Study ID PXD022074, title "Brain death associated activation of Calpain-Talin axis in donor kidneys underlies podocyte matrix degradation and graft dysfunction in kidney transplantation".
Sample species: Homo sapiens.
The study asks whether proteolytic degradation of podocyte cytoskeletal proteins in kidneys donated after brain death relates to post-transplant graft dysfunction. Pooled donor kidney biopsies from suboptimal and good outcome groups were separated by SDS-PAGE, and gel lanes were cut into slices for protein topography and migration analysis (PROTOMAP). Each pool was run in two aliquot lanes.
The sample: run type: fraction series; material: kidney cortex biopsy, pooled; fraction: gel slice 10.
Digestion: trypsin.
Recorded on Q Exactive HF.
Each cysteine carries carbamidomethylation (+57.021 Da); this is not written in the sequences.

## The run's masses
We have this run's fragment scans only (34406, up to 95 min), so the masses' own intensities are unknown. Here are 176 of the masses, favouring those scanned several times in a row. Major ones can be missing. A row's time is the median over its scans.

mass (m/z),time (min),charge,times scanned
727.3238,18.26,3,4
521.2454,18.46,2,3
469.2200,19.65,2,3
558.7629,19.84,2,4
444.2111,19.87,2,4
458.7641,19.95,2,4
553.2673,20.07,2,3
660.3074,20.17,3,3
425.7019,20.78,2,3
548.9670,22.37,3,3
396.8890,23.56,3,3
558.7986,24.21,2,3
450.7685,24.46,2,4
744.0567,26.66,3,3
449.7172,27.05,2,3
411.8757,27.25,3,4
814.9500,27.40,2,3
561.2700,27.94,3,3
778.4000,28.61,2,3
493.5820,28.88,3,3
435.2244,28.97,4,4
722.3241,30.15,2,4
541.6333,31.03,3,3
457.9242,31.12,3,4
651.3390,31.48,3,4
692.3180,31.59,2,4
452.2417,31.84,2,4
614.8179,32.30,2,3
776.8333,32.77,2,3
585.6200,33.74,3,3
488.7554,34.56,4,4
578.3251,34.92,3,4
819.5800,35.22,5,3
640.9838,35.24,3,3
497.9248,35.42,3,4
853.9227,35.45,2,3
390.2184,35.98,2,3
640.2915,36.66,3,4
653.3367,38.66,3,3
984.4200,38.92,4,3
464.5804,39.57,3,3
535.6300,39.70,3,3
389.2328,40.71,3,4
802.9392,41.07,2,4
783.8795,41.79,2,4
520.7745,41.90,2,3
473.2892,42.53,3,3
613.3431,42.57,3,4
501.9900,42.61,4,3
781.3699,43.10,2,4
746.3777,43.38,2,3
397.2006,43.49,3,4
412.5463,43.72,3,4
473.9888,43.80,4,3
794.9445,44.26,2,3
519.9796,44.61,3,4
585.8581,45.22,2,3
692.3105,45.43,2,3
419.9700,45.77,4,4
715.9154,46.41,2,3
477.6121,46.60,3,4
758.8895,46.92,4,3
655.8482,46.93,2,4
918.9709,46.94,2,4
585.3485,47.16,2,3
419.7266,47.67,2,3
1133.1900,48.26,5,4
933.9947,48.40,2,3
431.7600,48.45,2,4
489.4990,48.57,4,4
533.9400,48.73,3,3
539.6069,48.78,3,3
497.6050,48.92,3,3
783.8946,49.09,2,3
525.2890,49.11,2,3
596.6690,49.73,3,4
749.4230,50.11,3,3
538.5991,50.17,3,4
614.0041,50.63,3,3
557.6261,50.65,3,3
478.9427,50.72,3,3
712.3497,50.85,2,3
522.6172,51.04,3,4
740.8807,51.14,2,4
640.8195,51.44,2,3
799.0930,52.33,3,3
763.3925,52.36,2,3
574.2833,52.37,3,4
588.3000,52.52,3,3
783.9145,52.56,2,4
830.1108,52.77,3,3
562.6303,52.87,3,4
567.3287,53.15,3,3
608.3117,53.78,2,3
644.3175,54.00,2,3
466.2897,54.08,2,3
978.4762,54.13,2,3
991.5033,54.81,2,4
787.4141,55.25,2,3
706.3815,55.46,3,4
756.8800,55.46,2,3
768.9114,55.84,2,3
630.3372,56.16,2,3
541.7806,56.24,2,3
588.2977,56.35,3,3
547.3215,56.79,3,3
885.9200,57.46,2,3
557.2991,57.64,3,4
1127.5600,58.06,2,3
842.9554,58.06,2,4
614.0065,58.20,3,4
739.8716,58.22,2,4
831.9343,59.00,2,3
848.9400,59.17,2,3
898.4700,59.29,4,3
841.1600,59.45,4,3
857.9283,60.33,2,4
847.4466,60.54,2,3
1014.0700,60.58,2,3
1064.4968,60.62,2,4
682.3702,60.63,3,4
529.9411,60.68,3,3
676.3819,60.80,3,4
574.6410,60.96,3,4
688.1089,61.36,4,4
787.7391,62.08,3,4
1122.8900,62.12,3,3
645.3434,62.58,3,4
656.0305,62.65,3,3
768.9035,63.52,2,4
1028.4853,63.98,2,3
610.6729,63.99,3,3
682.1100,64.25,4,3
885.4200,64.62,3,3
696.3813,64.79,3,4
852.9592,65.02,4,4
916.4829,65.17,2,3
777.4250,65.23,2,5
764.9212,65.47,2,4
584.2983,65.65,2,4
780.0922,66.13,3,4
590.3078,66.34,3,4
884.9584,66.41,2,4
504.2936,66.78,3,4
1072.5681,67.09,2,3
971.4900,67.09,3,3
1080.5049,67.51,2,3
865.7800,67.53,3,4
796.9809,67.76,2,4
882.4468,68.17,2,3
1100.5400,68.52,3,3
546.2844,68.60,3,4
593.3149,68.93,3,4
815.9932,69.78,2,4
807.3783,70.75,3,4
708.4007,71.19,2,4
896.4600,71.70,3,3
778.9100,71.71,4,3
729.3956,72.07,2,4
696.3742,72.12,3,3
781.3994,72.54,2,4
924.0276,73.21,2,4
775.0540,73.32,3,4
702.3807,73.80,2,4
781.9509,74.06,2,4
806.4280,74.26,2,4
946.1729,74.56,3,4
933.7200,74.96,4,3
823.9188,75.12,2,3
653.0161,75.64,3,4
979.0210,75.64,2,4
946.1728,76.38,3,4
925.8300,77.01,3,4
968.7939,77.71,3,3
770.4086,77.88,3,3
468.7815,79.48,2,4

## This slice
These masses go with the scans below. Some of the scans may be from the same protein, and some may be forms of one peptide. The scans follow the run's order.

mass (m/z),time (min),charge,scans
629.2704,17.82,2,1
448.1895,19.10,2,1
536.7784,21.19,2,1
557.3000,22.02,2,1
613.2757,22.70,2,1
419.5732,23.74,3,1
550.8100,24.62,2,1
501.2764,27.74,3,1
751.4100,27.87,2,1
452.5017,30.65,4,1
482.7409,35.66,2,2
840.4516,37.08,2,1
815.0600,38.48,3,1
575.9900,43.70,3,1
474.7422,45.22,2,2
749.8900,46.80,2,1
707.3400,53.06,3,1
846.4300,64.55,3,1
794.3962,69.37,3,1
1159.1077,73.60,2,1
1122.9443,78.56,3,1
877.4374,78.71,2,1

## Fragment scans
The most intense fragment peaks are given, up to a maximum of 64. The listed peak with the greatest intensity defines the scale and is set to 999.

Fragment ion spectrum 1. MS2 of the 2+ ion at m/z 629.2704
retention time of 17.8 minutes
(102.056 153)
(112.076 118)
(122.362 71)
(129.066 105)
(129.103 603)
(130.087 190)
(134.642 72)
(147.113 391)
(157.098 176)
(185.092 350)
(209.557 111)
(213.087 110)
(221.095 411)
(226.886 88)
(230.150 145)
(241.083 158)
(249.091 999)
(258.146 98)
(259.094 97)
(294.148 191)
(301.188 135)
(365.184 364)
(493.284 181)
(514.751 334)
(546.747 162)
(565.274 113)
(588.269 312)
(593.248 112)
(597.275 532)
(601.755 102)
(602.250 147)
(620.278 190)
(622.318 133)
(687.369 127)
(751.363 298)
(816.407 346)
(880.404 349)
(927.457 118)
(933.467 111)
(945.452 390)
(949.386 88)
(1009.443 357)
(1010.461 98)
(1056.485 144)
Peptide matches:
* M(ox)TEEEEKAM(ox)K (confidence 0.99)
From: Sodium/glucose cotransporter 1 (SLC5A1, P13866)
Ion assignments: b2 249.09; y1-H2O 129.10; a2 221.10; y1 147.11; y8-CH4SO 945.45; y3 365.18; y8 1009.44; b2-CH4SO 185.09; y7 880.40; y7-CH4SO 816.41; y6 751.36; y2 294.15; y1-NH3 130.09; y4 493.28; y9-H2O 2+ 546.75; imm(E) 102.06; y2-CH4SO 230.15; y3-CH4SO 301.19; y5 622.32; y6-CH4SO 687.37; internal EK 258.15

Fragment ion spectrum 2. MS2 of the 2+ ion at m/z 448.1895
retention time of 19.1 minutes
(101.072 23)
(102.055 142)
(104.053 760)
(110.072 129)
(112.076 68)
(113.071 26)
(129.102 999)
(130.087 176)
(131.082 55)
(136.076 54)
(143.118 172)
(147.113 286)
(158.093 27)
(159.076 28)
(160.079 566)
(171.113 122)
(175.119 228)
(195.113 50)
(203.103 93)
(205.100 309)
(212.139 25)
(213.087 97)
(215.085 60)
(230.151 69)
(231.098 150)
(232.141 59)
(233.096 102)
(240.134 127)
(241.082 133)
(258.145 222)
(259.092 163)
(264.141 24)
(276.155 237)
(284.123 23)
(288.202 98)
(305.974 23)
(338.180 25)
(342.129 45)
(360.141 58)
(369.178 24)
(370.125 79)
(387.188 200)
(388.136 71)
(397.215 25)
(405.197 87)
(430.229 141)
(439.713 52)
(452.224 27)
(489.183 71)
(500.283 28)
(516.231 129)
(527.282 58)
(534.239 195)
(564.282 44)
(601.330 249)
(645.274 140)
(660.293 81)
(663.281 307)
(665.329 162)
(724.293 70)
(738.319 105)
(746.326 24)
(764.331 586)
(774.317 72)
Peptide matches:
* MTEEEEK (confidence 0.99)
From: Sodium/glucose cotransporter 1 (SLC5A1, P13866)
Ion assignments: y1-H2O 129.10; imm(M) 104.05; y6 764.33; a2 205.10; y5 663.28; y1 147.11; y2 276.16; y2-H2O 258.15; y3-H2O 387.19; y4 534.24; y1-NH3 130.09; internal EE 259.09; internal TE 231.10; imm(E) 102.06; y5-H2O 645.27; internal EE-H2O 241.08; y4-H2O 516.23; b2 233.10; internal TE-H2O 213.09; internal TE-CO 203.10; y3 405.20; internal EEE-H2O 370.13; internal TEEE 489.18; internal EEE 388.14; b2-H2O 215.09; internal TEE 360.14; internal TEE-H2O 342.13; y6-H2O 746.33

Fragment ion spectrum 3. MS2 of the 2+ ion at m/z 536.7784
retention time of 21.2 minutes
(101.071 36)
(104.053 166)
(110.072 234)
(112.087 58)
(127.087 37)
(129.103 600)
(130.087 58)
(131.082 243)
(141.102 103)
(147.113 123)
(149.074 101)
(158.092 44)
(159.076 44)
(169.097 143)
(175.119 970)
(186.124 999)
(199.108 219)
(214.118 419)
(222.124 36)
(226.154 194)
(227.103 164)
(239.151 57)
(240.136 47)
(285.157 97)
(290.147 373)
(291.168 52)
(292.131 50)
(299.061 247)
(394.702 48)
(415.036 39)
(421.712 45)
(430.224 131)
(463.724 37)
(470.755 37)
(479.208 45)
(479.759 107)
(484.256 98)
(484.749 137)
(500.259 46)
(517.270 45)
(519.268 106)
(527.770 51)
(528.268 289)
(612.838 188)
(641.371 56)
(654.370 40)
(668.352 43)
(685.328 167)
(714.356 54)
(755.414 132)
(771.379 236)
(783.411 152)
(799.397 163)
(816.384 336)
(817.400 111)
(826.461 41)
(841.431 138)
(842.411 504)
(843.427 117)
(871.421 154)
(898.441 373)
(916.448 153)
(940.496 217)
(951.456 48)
Peptide matches:
* NVAGGVREDR (confidence 0.99)
From: Mitochondrial Rho GTPase 2 (RHOT2, Q8IXI1)
Ion assignments: a2 186.12; y1 175.12; y8-NH3 842.41; b2 214.12; y2 290.15; b9 898.44; p-NH3 2+ 528.27; y7-NH3 771.38; y9-H2O 940.50; b8 783.41; y8-H2O 841.43; a8 755.41; y8 2+ 430.22; y9 2+ 479.76; b3 285.16; imm(R-NH3) 112.09; y6-NH3 714.36; p-H2O 2+ 527.77; y7 2+ 394.70; y8-NH3 2+ 421.71; y1-NH3 158.09; b7 654.37; y9-H2O 2+ 470.76

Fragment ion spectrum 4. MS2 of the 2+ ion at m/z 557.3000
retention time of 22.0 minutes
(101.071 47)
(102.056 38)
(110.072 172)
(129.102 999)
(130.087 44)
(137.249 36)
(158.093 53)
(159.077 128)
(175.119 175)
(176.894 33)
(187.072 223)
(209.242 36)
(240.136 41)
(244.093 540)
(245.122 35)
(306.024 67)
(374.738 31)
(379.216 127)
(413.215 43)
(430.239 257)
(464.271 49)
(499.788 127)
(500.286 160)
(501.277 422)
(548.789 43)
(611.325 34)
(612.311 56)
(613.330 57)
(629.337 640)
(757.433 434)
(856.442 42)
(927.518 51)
Peptide matches:
* DAGLKQAPASR (confidence 0.90)
From: Septin-9 (SEPTIN9, Q9UHD8)
Ion assignments: y6 629.34; b3 244.09; y7 757.43; y5 501.28; y4 430.24; b2 187.07; y1 175.12; y10 2+ iso1 500.29; a2 159.08; y7 2+ 379.22; y10 2+ 499.79; b6 613.33; y6-NH3 612.31; y1-NH3 158.09; y9 2+ 464.27; imm(Q) 101.07; y4-NH3 413.22; p-NH3 2+ 548.79; internal APA 240.14; y2-NH3 245.12; y6-H2O 611.33

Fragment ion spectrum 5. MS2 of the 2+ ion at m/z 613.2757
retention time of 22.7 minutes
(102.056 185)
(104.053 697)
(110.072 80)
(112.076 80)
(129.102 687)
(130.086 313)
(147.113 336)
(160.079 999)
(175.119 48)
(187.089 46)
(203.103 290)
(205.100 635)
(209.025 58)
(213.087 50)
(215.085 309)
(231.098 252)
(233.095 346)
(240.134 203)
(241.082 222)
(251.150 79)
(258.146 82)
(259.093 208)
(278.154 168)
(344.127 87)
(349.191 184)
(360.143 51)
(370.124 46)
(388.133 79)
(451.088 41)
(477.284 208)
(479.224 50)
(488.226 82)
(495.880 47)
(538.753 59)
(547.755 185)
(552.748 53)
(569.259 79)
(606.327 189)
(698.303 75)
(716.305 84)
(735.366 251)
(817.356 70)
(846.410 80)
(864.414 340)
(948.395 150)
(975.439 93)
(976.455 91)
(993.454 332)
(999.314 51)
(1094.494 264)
Relative to scan 2, the neutral mass is about 330.17 Da heavier. The peaks in common include scan 2's b2 and y1. Moved by the same mass: scan 2's y2 to 606.33 (y5 here), y3 to 735.37 (y6 here), y4 to 864.41 (y7 here), y5 to 993.45 (y8 here), y6 to 1094.49 (y9 here).
Peptide matches:
* MTEEEEKAMK (confidence 0.99)
From: Sodium/glucose cotransporter 1 (SLC5A1, P13866)
Ion assignments: imm(M) 104.05; y1-H2O 129.10; a2 205.10; b2 233.10; y7 864.41; y1 147.11; y8 993.45; y1-NH3 130.09; b2-H2O 215.09; internal TE-CO 203.10; y9 1094.49; internal TE 231.10; y6 735.37; internal EE-H2O 241.08; y4 477.28; internal EE 259.09; internal EK-H2O 240.13; y5 606.33; imm(E) 102.06; y9 2+ 547.76; y3 349.19; y2 278.15; b8 948.40; y8-H2O 975.44; b3-H2O 344.13; y8-H2O 2+ 488.23; internal EK 258.15; y7-H2O 846.41; internal EEE 388.13; y9-H2O 2+ 538.75; internal TE-H2O 213.09; internal EEE-H2O 370.12

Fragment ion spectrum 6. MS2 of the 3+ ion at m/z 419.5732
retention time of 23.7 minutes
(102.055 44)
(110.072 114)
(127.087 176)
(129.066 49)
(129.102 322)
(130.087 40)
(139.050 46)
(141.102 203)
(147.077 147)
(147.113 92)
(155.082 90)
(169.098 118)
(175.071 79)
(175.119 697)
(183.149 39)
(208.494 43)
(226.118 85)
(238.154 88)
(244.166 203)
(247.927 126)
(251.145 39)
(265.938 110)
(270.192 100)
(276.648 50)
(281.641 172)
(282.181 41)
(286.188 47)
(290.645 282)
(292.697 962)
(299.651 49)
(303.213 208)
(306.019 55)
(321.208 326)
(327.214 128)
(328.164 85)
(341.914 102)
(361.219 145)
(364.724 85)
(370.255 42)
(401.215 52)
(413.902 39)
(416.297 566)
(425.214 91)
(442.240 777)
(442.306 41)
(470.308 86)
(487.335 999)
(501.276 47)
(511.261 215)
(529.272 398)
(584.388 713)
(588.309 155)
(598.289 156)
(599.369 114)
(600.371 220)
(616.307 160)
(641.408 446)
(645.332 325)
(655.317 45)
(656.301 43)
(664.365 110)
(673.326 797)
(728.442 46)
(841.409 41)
Peptide matches:
* RLGDSSGPALKR (confidence 0.99)
From: Septin-9 (SEPTIN9, Q9UHD8)
Ion assignments: y4 487.34; y5 2+ 292.70; b7 673.33; b4 442.24; y5 584.39; y1 175.12; y3 416.30; y6 641.41; b5 529.27; y6 2+ 321.21; a7 645.33; b5-H2O 511.26; y2 303.21; internal PA-CO 141.10; b2-NH3 2+ 127.09; b6 616.31; b6-H2O 598.29; a6 588.31; internal SS-CO 147.08; b3 327.21; internal PA 169.10; b2 270.19; b4-NH3 425.21; internal GP 155.08; y4-NH3 470.31; internal GPA 226.12; b7-H2O 2+ 328.16; y7 2+ 364.72; internal SS 175.07; b6-H2O 2+ 299.65; y2-NH3 286.19; a5 501.28; y7 728.44; b7-H2O 655.32; b7-NH3 656.30; b9 841.41; internal PAL 282.18; p-NH3 3+ 413.90

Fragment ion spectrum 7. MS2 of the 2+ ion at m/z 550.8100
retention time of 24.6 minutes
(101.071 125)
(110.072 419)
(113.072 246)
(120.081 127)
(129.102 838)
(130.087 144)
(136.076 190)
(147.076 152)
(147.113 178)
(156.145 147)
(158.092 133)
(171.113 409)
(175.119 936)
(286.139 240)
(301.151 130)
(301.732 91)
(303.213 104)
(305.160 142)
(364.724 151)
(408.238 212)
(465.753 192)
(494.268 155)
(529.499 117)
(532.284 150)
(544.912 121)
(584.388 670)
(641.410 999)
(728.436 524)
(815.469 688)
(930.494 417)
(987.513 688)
Relative to scan 6, this peptide measures about 156.09 Da lighter. Recurring here: that scan's y1, y2, y5, y6, y7 and y7 2+.
Peptide matches:
* LGDSSGPALKR (confidence 0.90)
From: Septin-9 (SEPTIN9, Q9UHD8)
Ion assignments: y6 641.41; y1 175.12; y10 987.51; y8 815.47; y5 584.39; y7 728.44; y9 930.49; b2 171.11; b3 286.14; y8 2+ 408.24; y9 2+ 465.75; y10 2+ 494.27; y7 2+ 364.72; y1-NH3 158.09; y2 303.21

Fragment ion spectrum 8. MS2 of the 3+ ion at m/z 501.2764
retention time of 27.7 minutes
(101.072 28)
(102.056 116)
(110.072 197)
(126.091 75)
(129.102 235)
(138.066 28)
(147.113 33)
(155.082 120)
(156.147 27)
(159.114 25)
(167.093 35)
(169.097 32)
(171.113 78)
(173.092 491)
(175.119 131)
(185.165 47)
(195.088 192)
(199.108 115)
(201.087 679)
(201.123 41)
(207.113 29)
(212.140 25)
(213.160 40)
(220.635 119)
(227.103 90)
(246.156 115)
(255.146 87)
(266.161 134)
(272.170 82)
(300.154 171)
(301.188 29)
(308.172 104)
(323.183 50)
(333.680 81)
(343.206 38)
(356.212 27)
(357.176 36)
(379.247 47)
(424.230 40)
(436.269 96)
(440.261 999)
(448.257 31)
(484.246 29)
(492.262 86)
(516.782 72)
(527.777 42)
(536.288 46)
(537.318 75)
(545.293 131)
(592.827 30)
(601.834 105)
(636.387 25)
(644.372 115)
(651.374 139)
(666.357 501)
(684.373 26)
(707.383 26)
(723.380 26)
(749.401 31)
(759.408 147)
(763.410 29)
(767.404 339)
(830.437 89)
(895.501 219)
Peptide matches:
* AEVLGHKTPEPAPR (confidence 0.99)
From: Septin-9 (SEPTIN9, Q9UHD8)
Ion assignments: y4 440.26; b2 201.09; y6 666.36; a2 173.09; y7 767.40; y8 895.50; imm(H) 110.07; internal GH 195.09; b3 300.15; y12 2+ 651.37; internal HK 266.16; y1 175.12; y10 2+ 545.29; y4 2+ 220.64; imm(E) 102.06; internal TP 199.11; y11 2+ 601.83; internal LGH 308.17; internal LGHK 436.27; internal PE 227.10; y2-NH3 255.15; y2 272.17; y6 2+ 333.68; internal LG 171.11; y9 2+ 516.78; internal GHK 323.18; internal VL-CO 185.17; y10-H2O 2+ 536.29; internal GHKT 424.23; internal VL 213.16; y3 343.21; internal GH-CO 167.09; internal PA 169.10; y8 2+ 448.26; y7-H2O 749.40; y11-H2O 2+ 592.83; y13-NH3 2+ 707.38

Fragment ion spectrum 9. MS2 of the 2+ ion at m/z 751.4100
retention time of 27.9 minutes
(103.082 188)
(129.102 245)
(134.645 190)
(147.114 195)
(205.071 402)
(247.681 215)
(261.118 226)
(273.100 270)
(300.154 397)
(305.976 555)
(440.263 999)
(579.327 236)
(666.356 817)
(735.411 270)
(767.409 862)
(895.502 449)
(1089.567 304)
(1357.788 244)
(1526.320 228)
Same neutral mass as scan 8, at another charge and at about the same time. Recurring here: scan 8's b3, y4, y6, y7 and y8.
Peptide matches:
* AEVLGHKTPEPAPR (confidence 0.90)
From: Septin-9 (SEPTIN9, Q9UHD8)
Ion assignments: y4 440.26; y7 767.41; y6 666.36; y8 895.50; b3 300.15; y10 1089.57; b7 735.41

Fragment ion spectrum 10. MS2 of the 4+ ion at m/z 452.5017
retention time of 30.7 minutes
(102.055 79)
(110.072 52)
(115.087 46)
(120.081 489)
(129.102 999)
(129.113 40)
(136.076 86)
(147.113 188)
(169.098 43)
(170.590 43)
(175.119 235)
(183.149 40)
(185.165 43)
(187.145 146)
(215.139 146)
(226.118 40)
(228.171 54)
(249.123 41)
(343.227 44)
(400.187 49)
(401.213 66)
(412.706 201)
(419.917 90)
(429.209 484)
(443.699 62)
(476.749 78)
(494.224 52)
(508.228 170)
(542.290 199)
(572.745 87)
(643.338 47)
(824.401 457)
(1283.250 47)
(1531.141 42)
Peptide matches:
* (ac)-RTEITIVKPQESAHR (confidence 0.35)
From: Septin-9 (SEPTIN9, Q9UHD8), if the peptide is right
Ion assignments: b3 429.21; y7 824.40; y1 175.12; y7 2+ 412.71; b4 542.29; imm(E) 102.06; y8 2+ 476.75; a3 401.21; imm(H) 110.07; b5 643.34; imm(R) 129.11

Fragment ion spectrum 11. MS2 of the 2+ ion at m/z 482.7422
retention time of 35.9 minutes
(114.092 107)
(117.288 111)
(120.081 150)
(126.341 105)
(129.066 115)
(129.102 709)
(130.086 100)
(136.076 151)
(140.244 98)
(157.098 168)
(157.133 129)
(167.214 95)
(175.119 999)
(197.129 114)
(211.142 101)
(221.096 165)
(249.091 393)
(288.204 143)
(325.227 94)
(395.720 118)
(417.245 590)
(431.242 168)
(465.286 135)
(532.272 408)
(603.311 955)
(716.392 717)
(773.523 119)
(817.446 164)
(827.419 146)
Peptide matches:
* M(ox)TLADIER (confidence 0.99)
From: Electrogenic aspartate/glutamate antiporter SLC25A13, mitochondrial (SLC25A13, Q9UJS0)
Ion assignments: y1 175.12; y5 603.31; y6 716.39; y3 417.25; y4 532.27; b2 249.09; a2 221.10; y7 817.45

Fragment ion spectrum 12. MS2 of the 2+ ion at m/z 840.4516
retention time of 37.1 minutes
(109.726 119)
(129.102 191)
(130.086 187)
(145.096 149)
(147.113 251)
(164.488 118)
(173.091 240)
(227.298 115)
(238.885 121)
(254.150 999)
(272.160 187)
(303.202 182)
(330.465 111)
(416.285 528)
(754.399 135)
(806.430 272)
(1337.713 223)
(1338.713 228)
Peptide matches:
* ATVASSTQKFQDLGVK (confidence 0.90)
From: Septin-9 (SEPTIN9, Q9UHD8)
Ion assignments: b3-H2O 254.15; y4 416.29; y7 806.43; y1 147.11; b2 173.09; y12 iso1 1338.71; y12 1337.71; y1-H2O 129.10; y1-NH3 130.09; b3 272.16; y3 303.20; a2 145.10; y14 2+ 754.40

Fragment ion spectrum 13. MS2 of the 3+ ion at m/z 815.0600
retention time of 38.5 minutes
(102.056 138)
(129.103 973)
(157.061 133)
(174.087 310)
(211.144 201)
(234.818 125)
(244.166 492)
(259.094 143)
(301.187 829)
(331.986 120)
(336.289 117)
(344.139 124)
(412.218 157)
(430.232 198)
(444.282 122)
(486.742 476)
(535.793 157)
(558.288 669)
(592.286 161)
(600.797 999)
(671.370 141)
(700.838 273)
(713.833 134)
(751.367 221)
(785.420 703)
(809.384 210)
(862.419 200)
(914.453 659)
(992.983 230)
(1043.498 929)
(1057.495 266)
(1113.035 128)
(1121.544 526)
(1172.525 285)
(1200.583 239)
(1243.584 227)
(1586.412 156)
Peptide matches:
* NSKEERIDLDAEEENIQEGPK (confidence 0.99)
From: Sodium/glucose cotransporter 1 (SLC5A1, P13866)
Ion assignments: b10 2+ 600.80; y1-H2O 129.10; y9 1043.50; y3 301.19; y7 785.42; y5 558.29; y8 914.45; y19 2+ 1121.54; y2 244.17; b8 2+ 486.74; a2 174.09; y10 1172.53; b12 2+ 700.84; y18 2+ 1057.50; b10 1200.58; y17 2+ 992.98; y11 1243.58; p-NH3 3+ 809.38; y4 430.23; b10-NH3 2+ 592.29; y4-H2O 412.22; internal EE 259.09; y6 671.37; imm(E) 102.06; y19-NH3 2+ 1113.04

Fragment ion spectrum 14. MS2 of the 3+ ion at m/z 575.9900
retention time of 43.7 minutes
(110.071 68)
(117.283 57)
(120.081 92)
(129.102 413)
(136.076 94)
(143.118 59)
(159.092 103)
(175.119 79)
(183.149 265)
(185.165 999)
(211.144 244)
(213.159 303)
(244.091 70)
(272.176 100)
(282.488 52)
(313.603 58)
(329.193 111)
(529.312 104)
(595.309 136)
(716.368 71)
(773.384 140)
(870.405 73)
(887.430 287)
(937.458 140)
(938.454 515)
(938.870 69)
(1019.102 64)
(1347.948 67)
Peptide matches:
* TKWIPLVNGGTTQGPR selected as M+1 (confidence 0.90)
From: Mitochondrial Rho GTPase 2 (RHOT2, Q8IXI1)
Ion assignments: y9 887.43; y8 773.38; y3 329.19; b4 529.31; imm(W) 159.09; y2 272.18; y1 175.12; y9-NH3 870.41; y7 716.37

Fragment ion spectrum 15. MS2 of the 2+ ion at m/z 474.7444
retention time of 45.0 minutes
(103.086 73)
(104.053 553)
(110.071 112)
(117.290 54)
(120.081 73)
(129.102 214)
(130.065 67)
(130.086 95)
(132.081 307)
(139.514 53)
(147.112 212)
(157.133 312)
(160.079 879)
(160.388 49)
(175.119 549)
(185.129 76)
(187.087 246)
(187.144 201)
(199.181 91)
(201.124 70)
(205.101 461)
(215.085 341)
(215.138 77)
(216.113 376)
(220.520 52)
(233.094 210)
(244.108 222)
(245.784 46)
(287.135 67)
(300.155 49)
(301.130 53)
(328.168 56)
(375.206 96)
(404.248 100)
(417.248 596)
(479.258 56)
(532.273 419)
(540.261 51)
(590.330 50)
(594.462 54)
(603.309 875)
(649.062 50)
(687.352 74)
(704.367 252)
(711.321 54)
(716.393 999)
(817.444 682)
Relative to scan 11, the neutral mass is about 16.00 Da lighter. Shared peaks include that scan's y1, y3, y4, y5, y6 and y7. Shifted by that mass: scan 11's b2 to 233.09.
Peptide matches:
* MTLADIER (confidence 0.99)
From: Electrogenic aspartate/glutamate antiporter SLC25A13, mitochondrial (SLC25A13, Q9UJS0)
Ion assignments: y6 716.39; y5 603.31; y7 817.44; y3 417.25; imm(M) 104.05; y1 175.12; a2 205.10; y4 532.27; b2-H2O 215.09; internal LA-CO 157.13; b2 233.09; internal TL-CO 187.14; internal TL 215.14; internal LA 185.13; y2-NH3 287.14; b3-H2O 328.17; internal LAD 300.16

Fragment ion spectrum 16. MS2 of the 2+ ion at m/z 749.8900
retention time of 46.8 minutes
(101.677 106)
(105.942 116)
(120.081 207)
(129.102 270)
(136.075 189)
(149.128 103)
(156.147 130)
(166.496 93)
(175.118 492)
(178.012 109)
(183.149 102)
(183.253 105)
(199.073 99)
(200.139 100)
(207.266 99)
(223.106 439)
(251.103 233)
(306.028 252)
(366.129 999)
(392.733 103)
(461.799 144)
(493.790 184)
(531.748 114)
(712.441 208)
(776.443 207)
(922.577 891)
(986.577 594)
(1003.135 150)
Peptide matches:
* SYDFPIGM(ox)GIVKR (confidence 0.90)
From: Solute carrier family 23 member 1 (SLC23A1, Q9UHI7)
Ion assignments: b3 366.13; y9-CH4SO 922.58; y9 986.58; y1 175.12; a2 223.11; b2 251.10; y7-CH4SO 712.44; y7 776.44; imm(F) 120.08; imm(Y) 136.08; y9 2+ 493.79

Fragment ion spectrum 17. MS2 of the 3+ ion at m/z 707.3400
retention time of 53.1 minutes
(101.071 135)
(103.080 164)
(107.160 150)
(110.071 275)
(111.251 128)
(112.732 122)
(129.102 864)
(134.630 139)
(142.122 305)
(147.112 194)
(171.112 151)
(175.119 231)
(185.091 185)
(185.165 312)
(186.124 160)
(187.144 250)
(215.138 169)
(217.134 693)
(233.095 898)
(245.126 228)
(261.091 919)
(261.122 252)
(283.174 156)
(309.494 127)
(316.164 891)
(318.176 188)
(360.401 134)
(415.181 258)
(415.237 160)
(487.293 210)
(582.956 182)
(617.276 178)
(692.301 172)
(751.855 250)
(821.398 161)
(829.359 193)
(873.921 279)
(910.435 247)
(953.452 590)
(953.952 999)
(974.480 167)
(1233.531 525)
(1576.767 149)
Peptide matches:
* EMIPFAVVGSDHEYQVNGK (confidence 0.85)
From: Septin-9 (SEPTIN9, Q9UHD8)
Ion assignments: b2 261.09; a2 233.10; internal PFA 316.16; y1-H2O 129.10; y11 1233.53; y16 2+ 873.92; imm(H) 110.07; y14 2+ 751.86; y1 147.11; y3 318.18; y11 2+ 617.28; y8 974.48; y2-H2O 186.12; imm(Q) 101.07

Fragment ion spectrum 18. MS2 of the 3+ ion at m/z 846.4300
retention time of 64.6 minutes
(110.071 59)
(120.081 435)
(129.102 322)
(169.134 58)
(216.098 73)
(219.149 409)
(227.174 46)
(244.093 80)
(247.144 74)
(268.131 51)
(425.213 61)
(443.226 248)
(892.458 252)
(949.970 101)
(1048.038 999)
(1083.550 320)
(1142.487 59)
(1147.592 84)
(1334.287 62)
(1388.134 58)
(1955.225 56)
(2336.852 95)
Peptide matches:
* NEKAPVDFGYVGIDSILEQMRR (confidence 0.90)
From: Septin-9 (SEPTIN9, Q9UHD8)
Ion assignments: y18 2+ 1048.04; imm(F) 120.08; y19 2+ 1083.55; y15 2+ 892.46; b4 443.23; y16 2+ 949.97; y9 1147.59; b2 244.09; a2 216.10; b4-H2O 425.21; internal IL 227.17

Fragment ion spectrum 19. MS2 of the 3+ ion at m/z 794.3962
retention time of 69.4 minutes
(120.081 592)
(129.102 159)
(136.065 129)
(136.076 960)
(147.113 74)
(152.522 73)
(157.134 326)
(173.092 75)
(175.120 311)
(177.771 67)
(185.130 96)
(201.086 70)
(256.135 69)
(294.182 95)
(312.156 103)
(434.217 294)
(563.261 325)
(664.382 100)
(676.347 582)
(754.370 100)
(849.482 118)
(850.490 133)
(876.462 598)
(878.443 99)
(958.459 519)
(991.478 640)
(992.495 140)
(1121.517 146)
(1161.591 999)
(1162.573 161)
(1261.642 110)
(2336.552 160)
Peptide matches:
* NEKAPVDFGYVGIDSILEQMR (confidence 0.99)
From: Septin-9 (SEPTIN9, Q9UHD8)
Ion assignments: y10 1161.59; imm(Y) 136.08; y8 991.48; y7 876.46; imm(F) 120.08; y5 676.35; b9 958.46; y4 563.26; y1 175.12; y3 434.22; b10 1121.52; internal PVD 312.16; b7 754.37

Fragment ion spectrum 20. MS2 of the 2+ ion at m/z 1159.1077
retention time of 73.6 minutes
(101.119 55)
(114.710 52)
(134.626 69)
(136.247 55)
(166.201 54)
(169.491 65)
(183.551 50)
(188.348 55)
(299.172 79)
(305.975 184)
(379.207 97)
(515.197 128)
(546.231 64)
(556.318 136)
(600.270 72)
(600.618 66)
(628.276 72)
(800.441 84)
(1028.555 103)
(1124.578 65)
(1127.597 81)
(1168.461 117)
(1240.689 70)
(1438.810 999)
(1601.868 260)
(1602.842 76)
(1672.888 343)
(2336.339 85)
Peptide matches:
* VGCTNIAYPTLVVELMPNGLR (confidence 0.90)
From: Sodium/glucose cotransporter 1 (SLC5A1, P13866)
Ion assignments: y13 1438.81; y15 1672.89; y14 1601.87; y5 556.32; b5-NH3 515.20; y9 1028.56; y7 800.44; internal NIA 299.17; b6-NH3 628.28; y11 1240.69

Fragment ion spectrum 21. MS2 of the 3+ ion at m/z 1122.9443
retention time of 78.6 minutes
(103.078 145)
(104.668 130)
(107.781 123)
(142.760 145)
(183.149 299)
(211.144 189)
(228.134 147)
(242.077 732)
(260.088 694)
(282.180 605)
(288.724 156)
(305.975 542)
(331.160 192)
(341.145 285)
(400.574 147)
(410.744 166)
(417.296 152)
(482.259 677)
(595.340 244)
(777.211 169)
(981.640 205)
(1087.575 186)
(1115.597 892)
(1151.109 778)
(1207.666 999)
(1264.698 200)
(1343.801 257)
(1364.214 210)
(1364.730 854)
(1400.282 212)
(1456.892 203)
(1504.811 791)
Peptide matches:
* DGSVPLAAEILAGGCAGGSQVIFTNPLE(me)IVKIR (confidence 0.25)
* DGSVPLAAEILAGGCAGGSQVIFTNPLEIVK(me)IR (confidence 0.10)
From: Electrogenic aspartate/glutamate antiporter SLC25A13, mitochondrial (SLC25A13, Q9UJS0), if the peptide is right
Ion assignments for the leading candidate: y23 2+ 1207.67; y21 2+ 1115.60; y29 2+ 1504.81; y22 2+ 1151.11; b3-H2O 242.08; b3 260.09; internal PLAAE 482.26; internal PLA 282.18; internal PL-CO 183.15; b4-H2O 341.15; y11 1343.80; internal PLAAEI 595.34; y8 981.64; y12 1456.89; internal PL 211.14; internal QV 228.13

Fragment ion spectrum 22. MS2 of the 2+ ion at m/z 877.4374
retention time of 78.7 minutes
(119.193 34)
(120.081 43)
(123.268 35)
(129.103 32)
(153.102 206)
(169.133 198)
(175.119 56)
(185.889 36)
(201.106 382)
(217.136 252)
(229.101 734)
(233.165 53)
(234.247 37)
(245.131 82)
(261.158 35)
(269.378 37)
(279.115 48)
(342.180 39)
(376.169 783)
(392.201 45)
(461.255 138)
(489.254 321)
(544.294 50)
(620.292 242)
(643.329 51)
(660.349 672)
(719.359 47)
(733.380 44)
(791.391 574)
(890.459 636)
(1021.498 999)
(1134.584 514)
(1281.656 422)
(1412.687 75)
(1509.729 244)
Peptide matches:
* LMPMFIMVMPGMISR (confidence 0.99)
From: Sodium/glucose cotransporter 1 (SLC5A1, P13866)
Ion assignments: y9 1021.50; internal PMF 376.17; internal MP 229.10; y6 660.35; y8 890.46; y7 791.39; y10 1134.58; y11 1281.66; internal MP-CO 201.11; y4-NH3 489.25; a2 217.14; y13 1509.73; b5 620.29; b2 245.13; y12 1412.69; y1 175.12; internal FI-CO 233.17; y6-NH3 643.33; internal MF 279.12; internal PMFIMV 719.36; internal MFI 392.20; b6 733.38; imm(F) 120.08; b3 342.18; internal FI 261.16

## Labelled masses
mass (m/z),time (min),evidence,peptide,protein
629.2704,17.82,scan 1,M(ox)TEEEEKAM(ox)K,SLC5A1
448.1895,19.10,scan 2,MTEEEEK,SLC5A1
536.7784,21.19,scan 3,NVAGGVREDR,RHOT2
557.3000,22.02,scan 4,DAGLKQAPASR,SEPTIN9
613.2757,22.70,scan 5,MTEEEEKAMK,SLC5A1
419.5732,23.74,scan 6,RLGDSSGPALKR,SEPTIN9
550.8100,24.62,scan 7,LGDSSGPALKR,SEPTIN9
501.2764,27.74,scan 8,AEVLGHKTPEPAPR,SEPTIN9
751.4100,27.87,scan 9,AEVLGHKTPEPAPR,SEPTIN9
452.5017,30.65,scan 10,(ac)-RTEITIVKPQESAHR (only a guess),"SEPTIN9, if the peptide is right"
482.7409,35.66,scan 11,M(ox)TLADIER,SLC25A13
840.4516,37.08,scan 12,ATVASSTQKFQDLGVK,SEPTIN9
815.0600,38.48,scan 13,NSKEERIDLDAEEENIQEGPK,SLC5A1
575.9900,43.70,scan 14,TKWIPLVNGGTTQGPR selected as M+1,RHOT2
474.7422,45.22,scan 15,MTLADIER,SLC25A13
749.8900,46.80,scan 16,SYDFPIGM(ox)GIVKR,SLC23A1
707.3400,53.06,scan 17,EMIPFAVVGSDHEYQVNGK,SEPTIN9
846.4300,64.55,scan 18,NEKAPVDFGYVGIDSILEQMRR,SEPTIN9
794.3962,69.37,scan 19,NEKAPVDFGYVGIDSILEQMR,SEPTIN9
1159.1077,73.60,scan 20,VGCTNIAYPTLVVELMPNGLR,SLC5A1
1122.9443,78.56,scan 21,DGSVPLAAEILAGGCAGGSQVIFTNPLE(me)IVKIR (only a guess),"SLC25A13, if the peptide is right"
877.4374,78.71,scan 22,LMPMFIMVMPGMISR,SLC5A1

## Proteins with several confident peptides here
- Scans 1, 2, 5, 13, 20 and 22: 5 peptides of Sodium/glucose cotransporter 1 (SLC5A1, P13866). These scans cover residues 322-336, 359-379, 565-585 and 620-629 of its 664 residues.
- Scans 3 and 14: 2 peptides of Mitochondrial Rho GTPase 2 (RHOT2, Q8IXI1). These scans cover residues 95-110 and 236-245 of its 618 residues.
- Scans 4, 6, 7, 8, 9, 12, 17, 18 and 19: 8 peptides of Septin-9 (SEPTIN9, Q9UHD8). These scans cover residues 18-29, 54-69, 135-148, 258-290 and 493-511 of its 586 residues. Scan 10 may belong here too.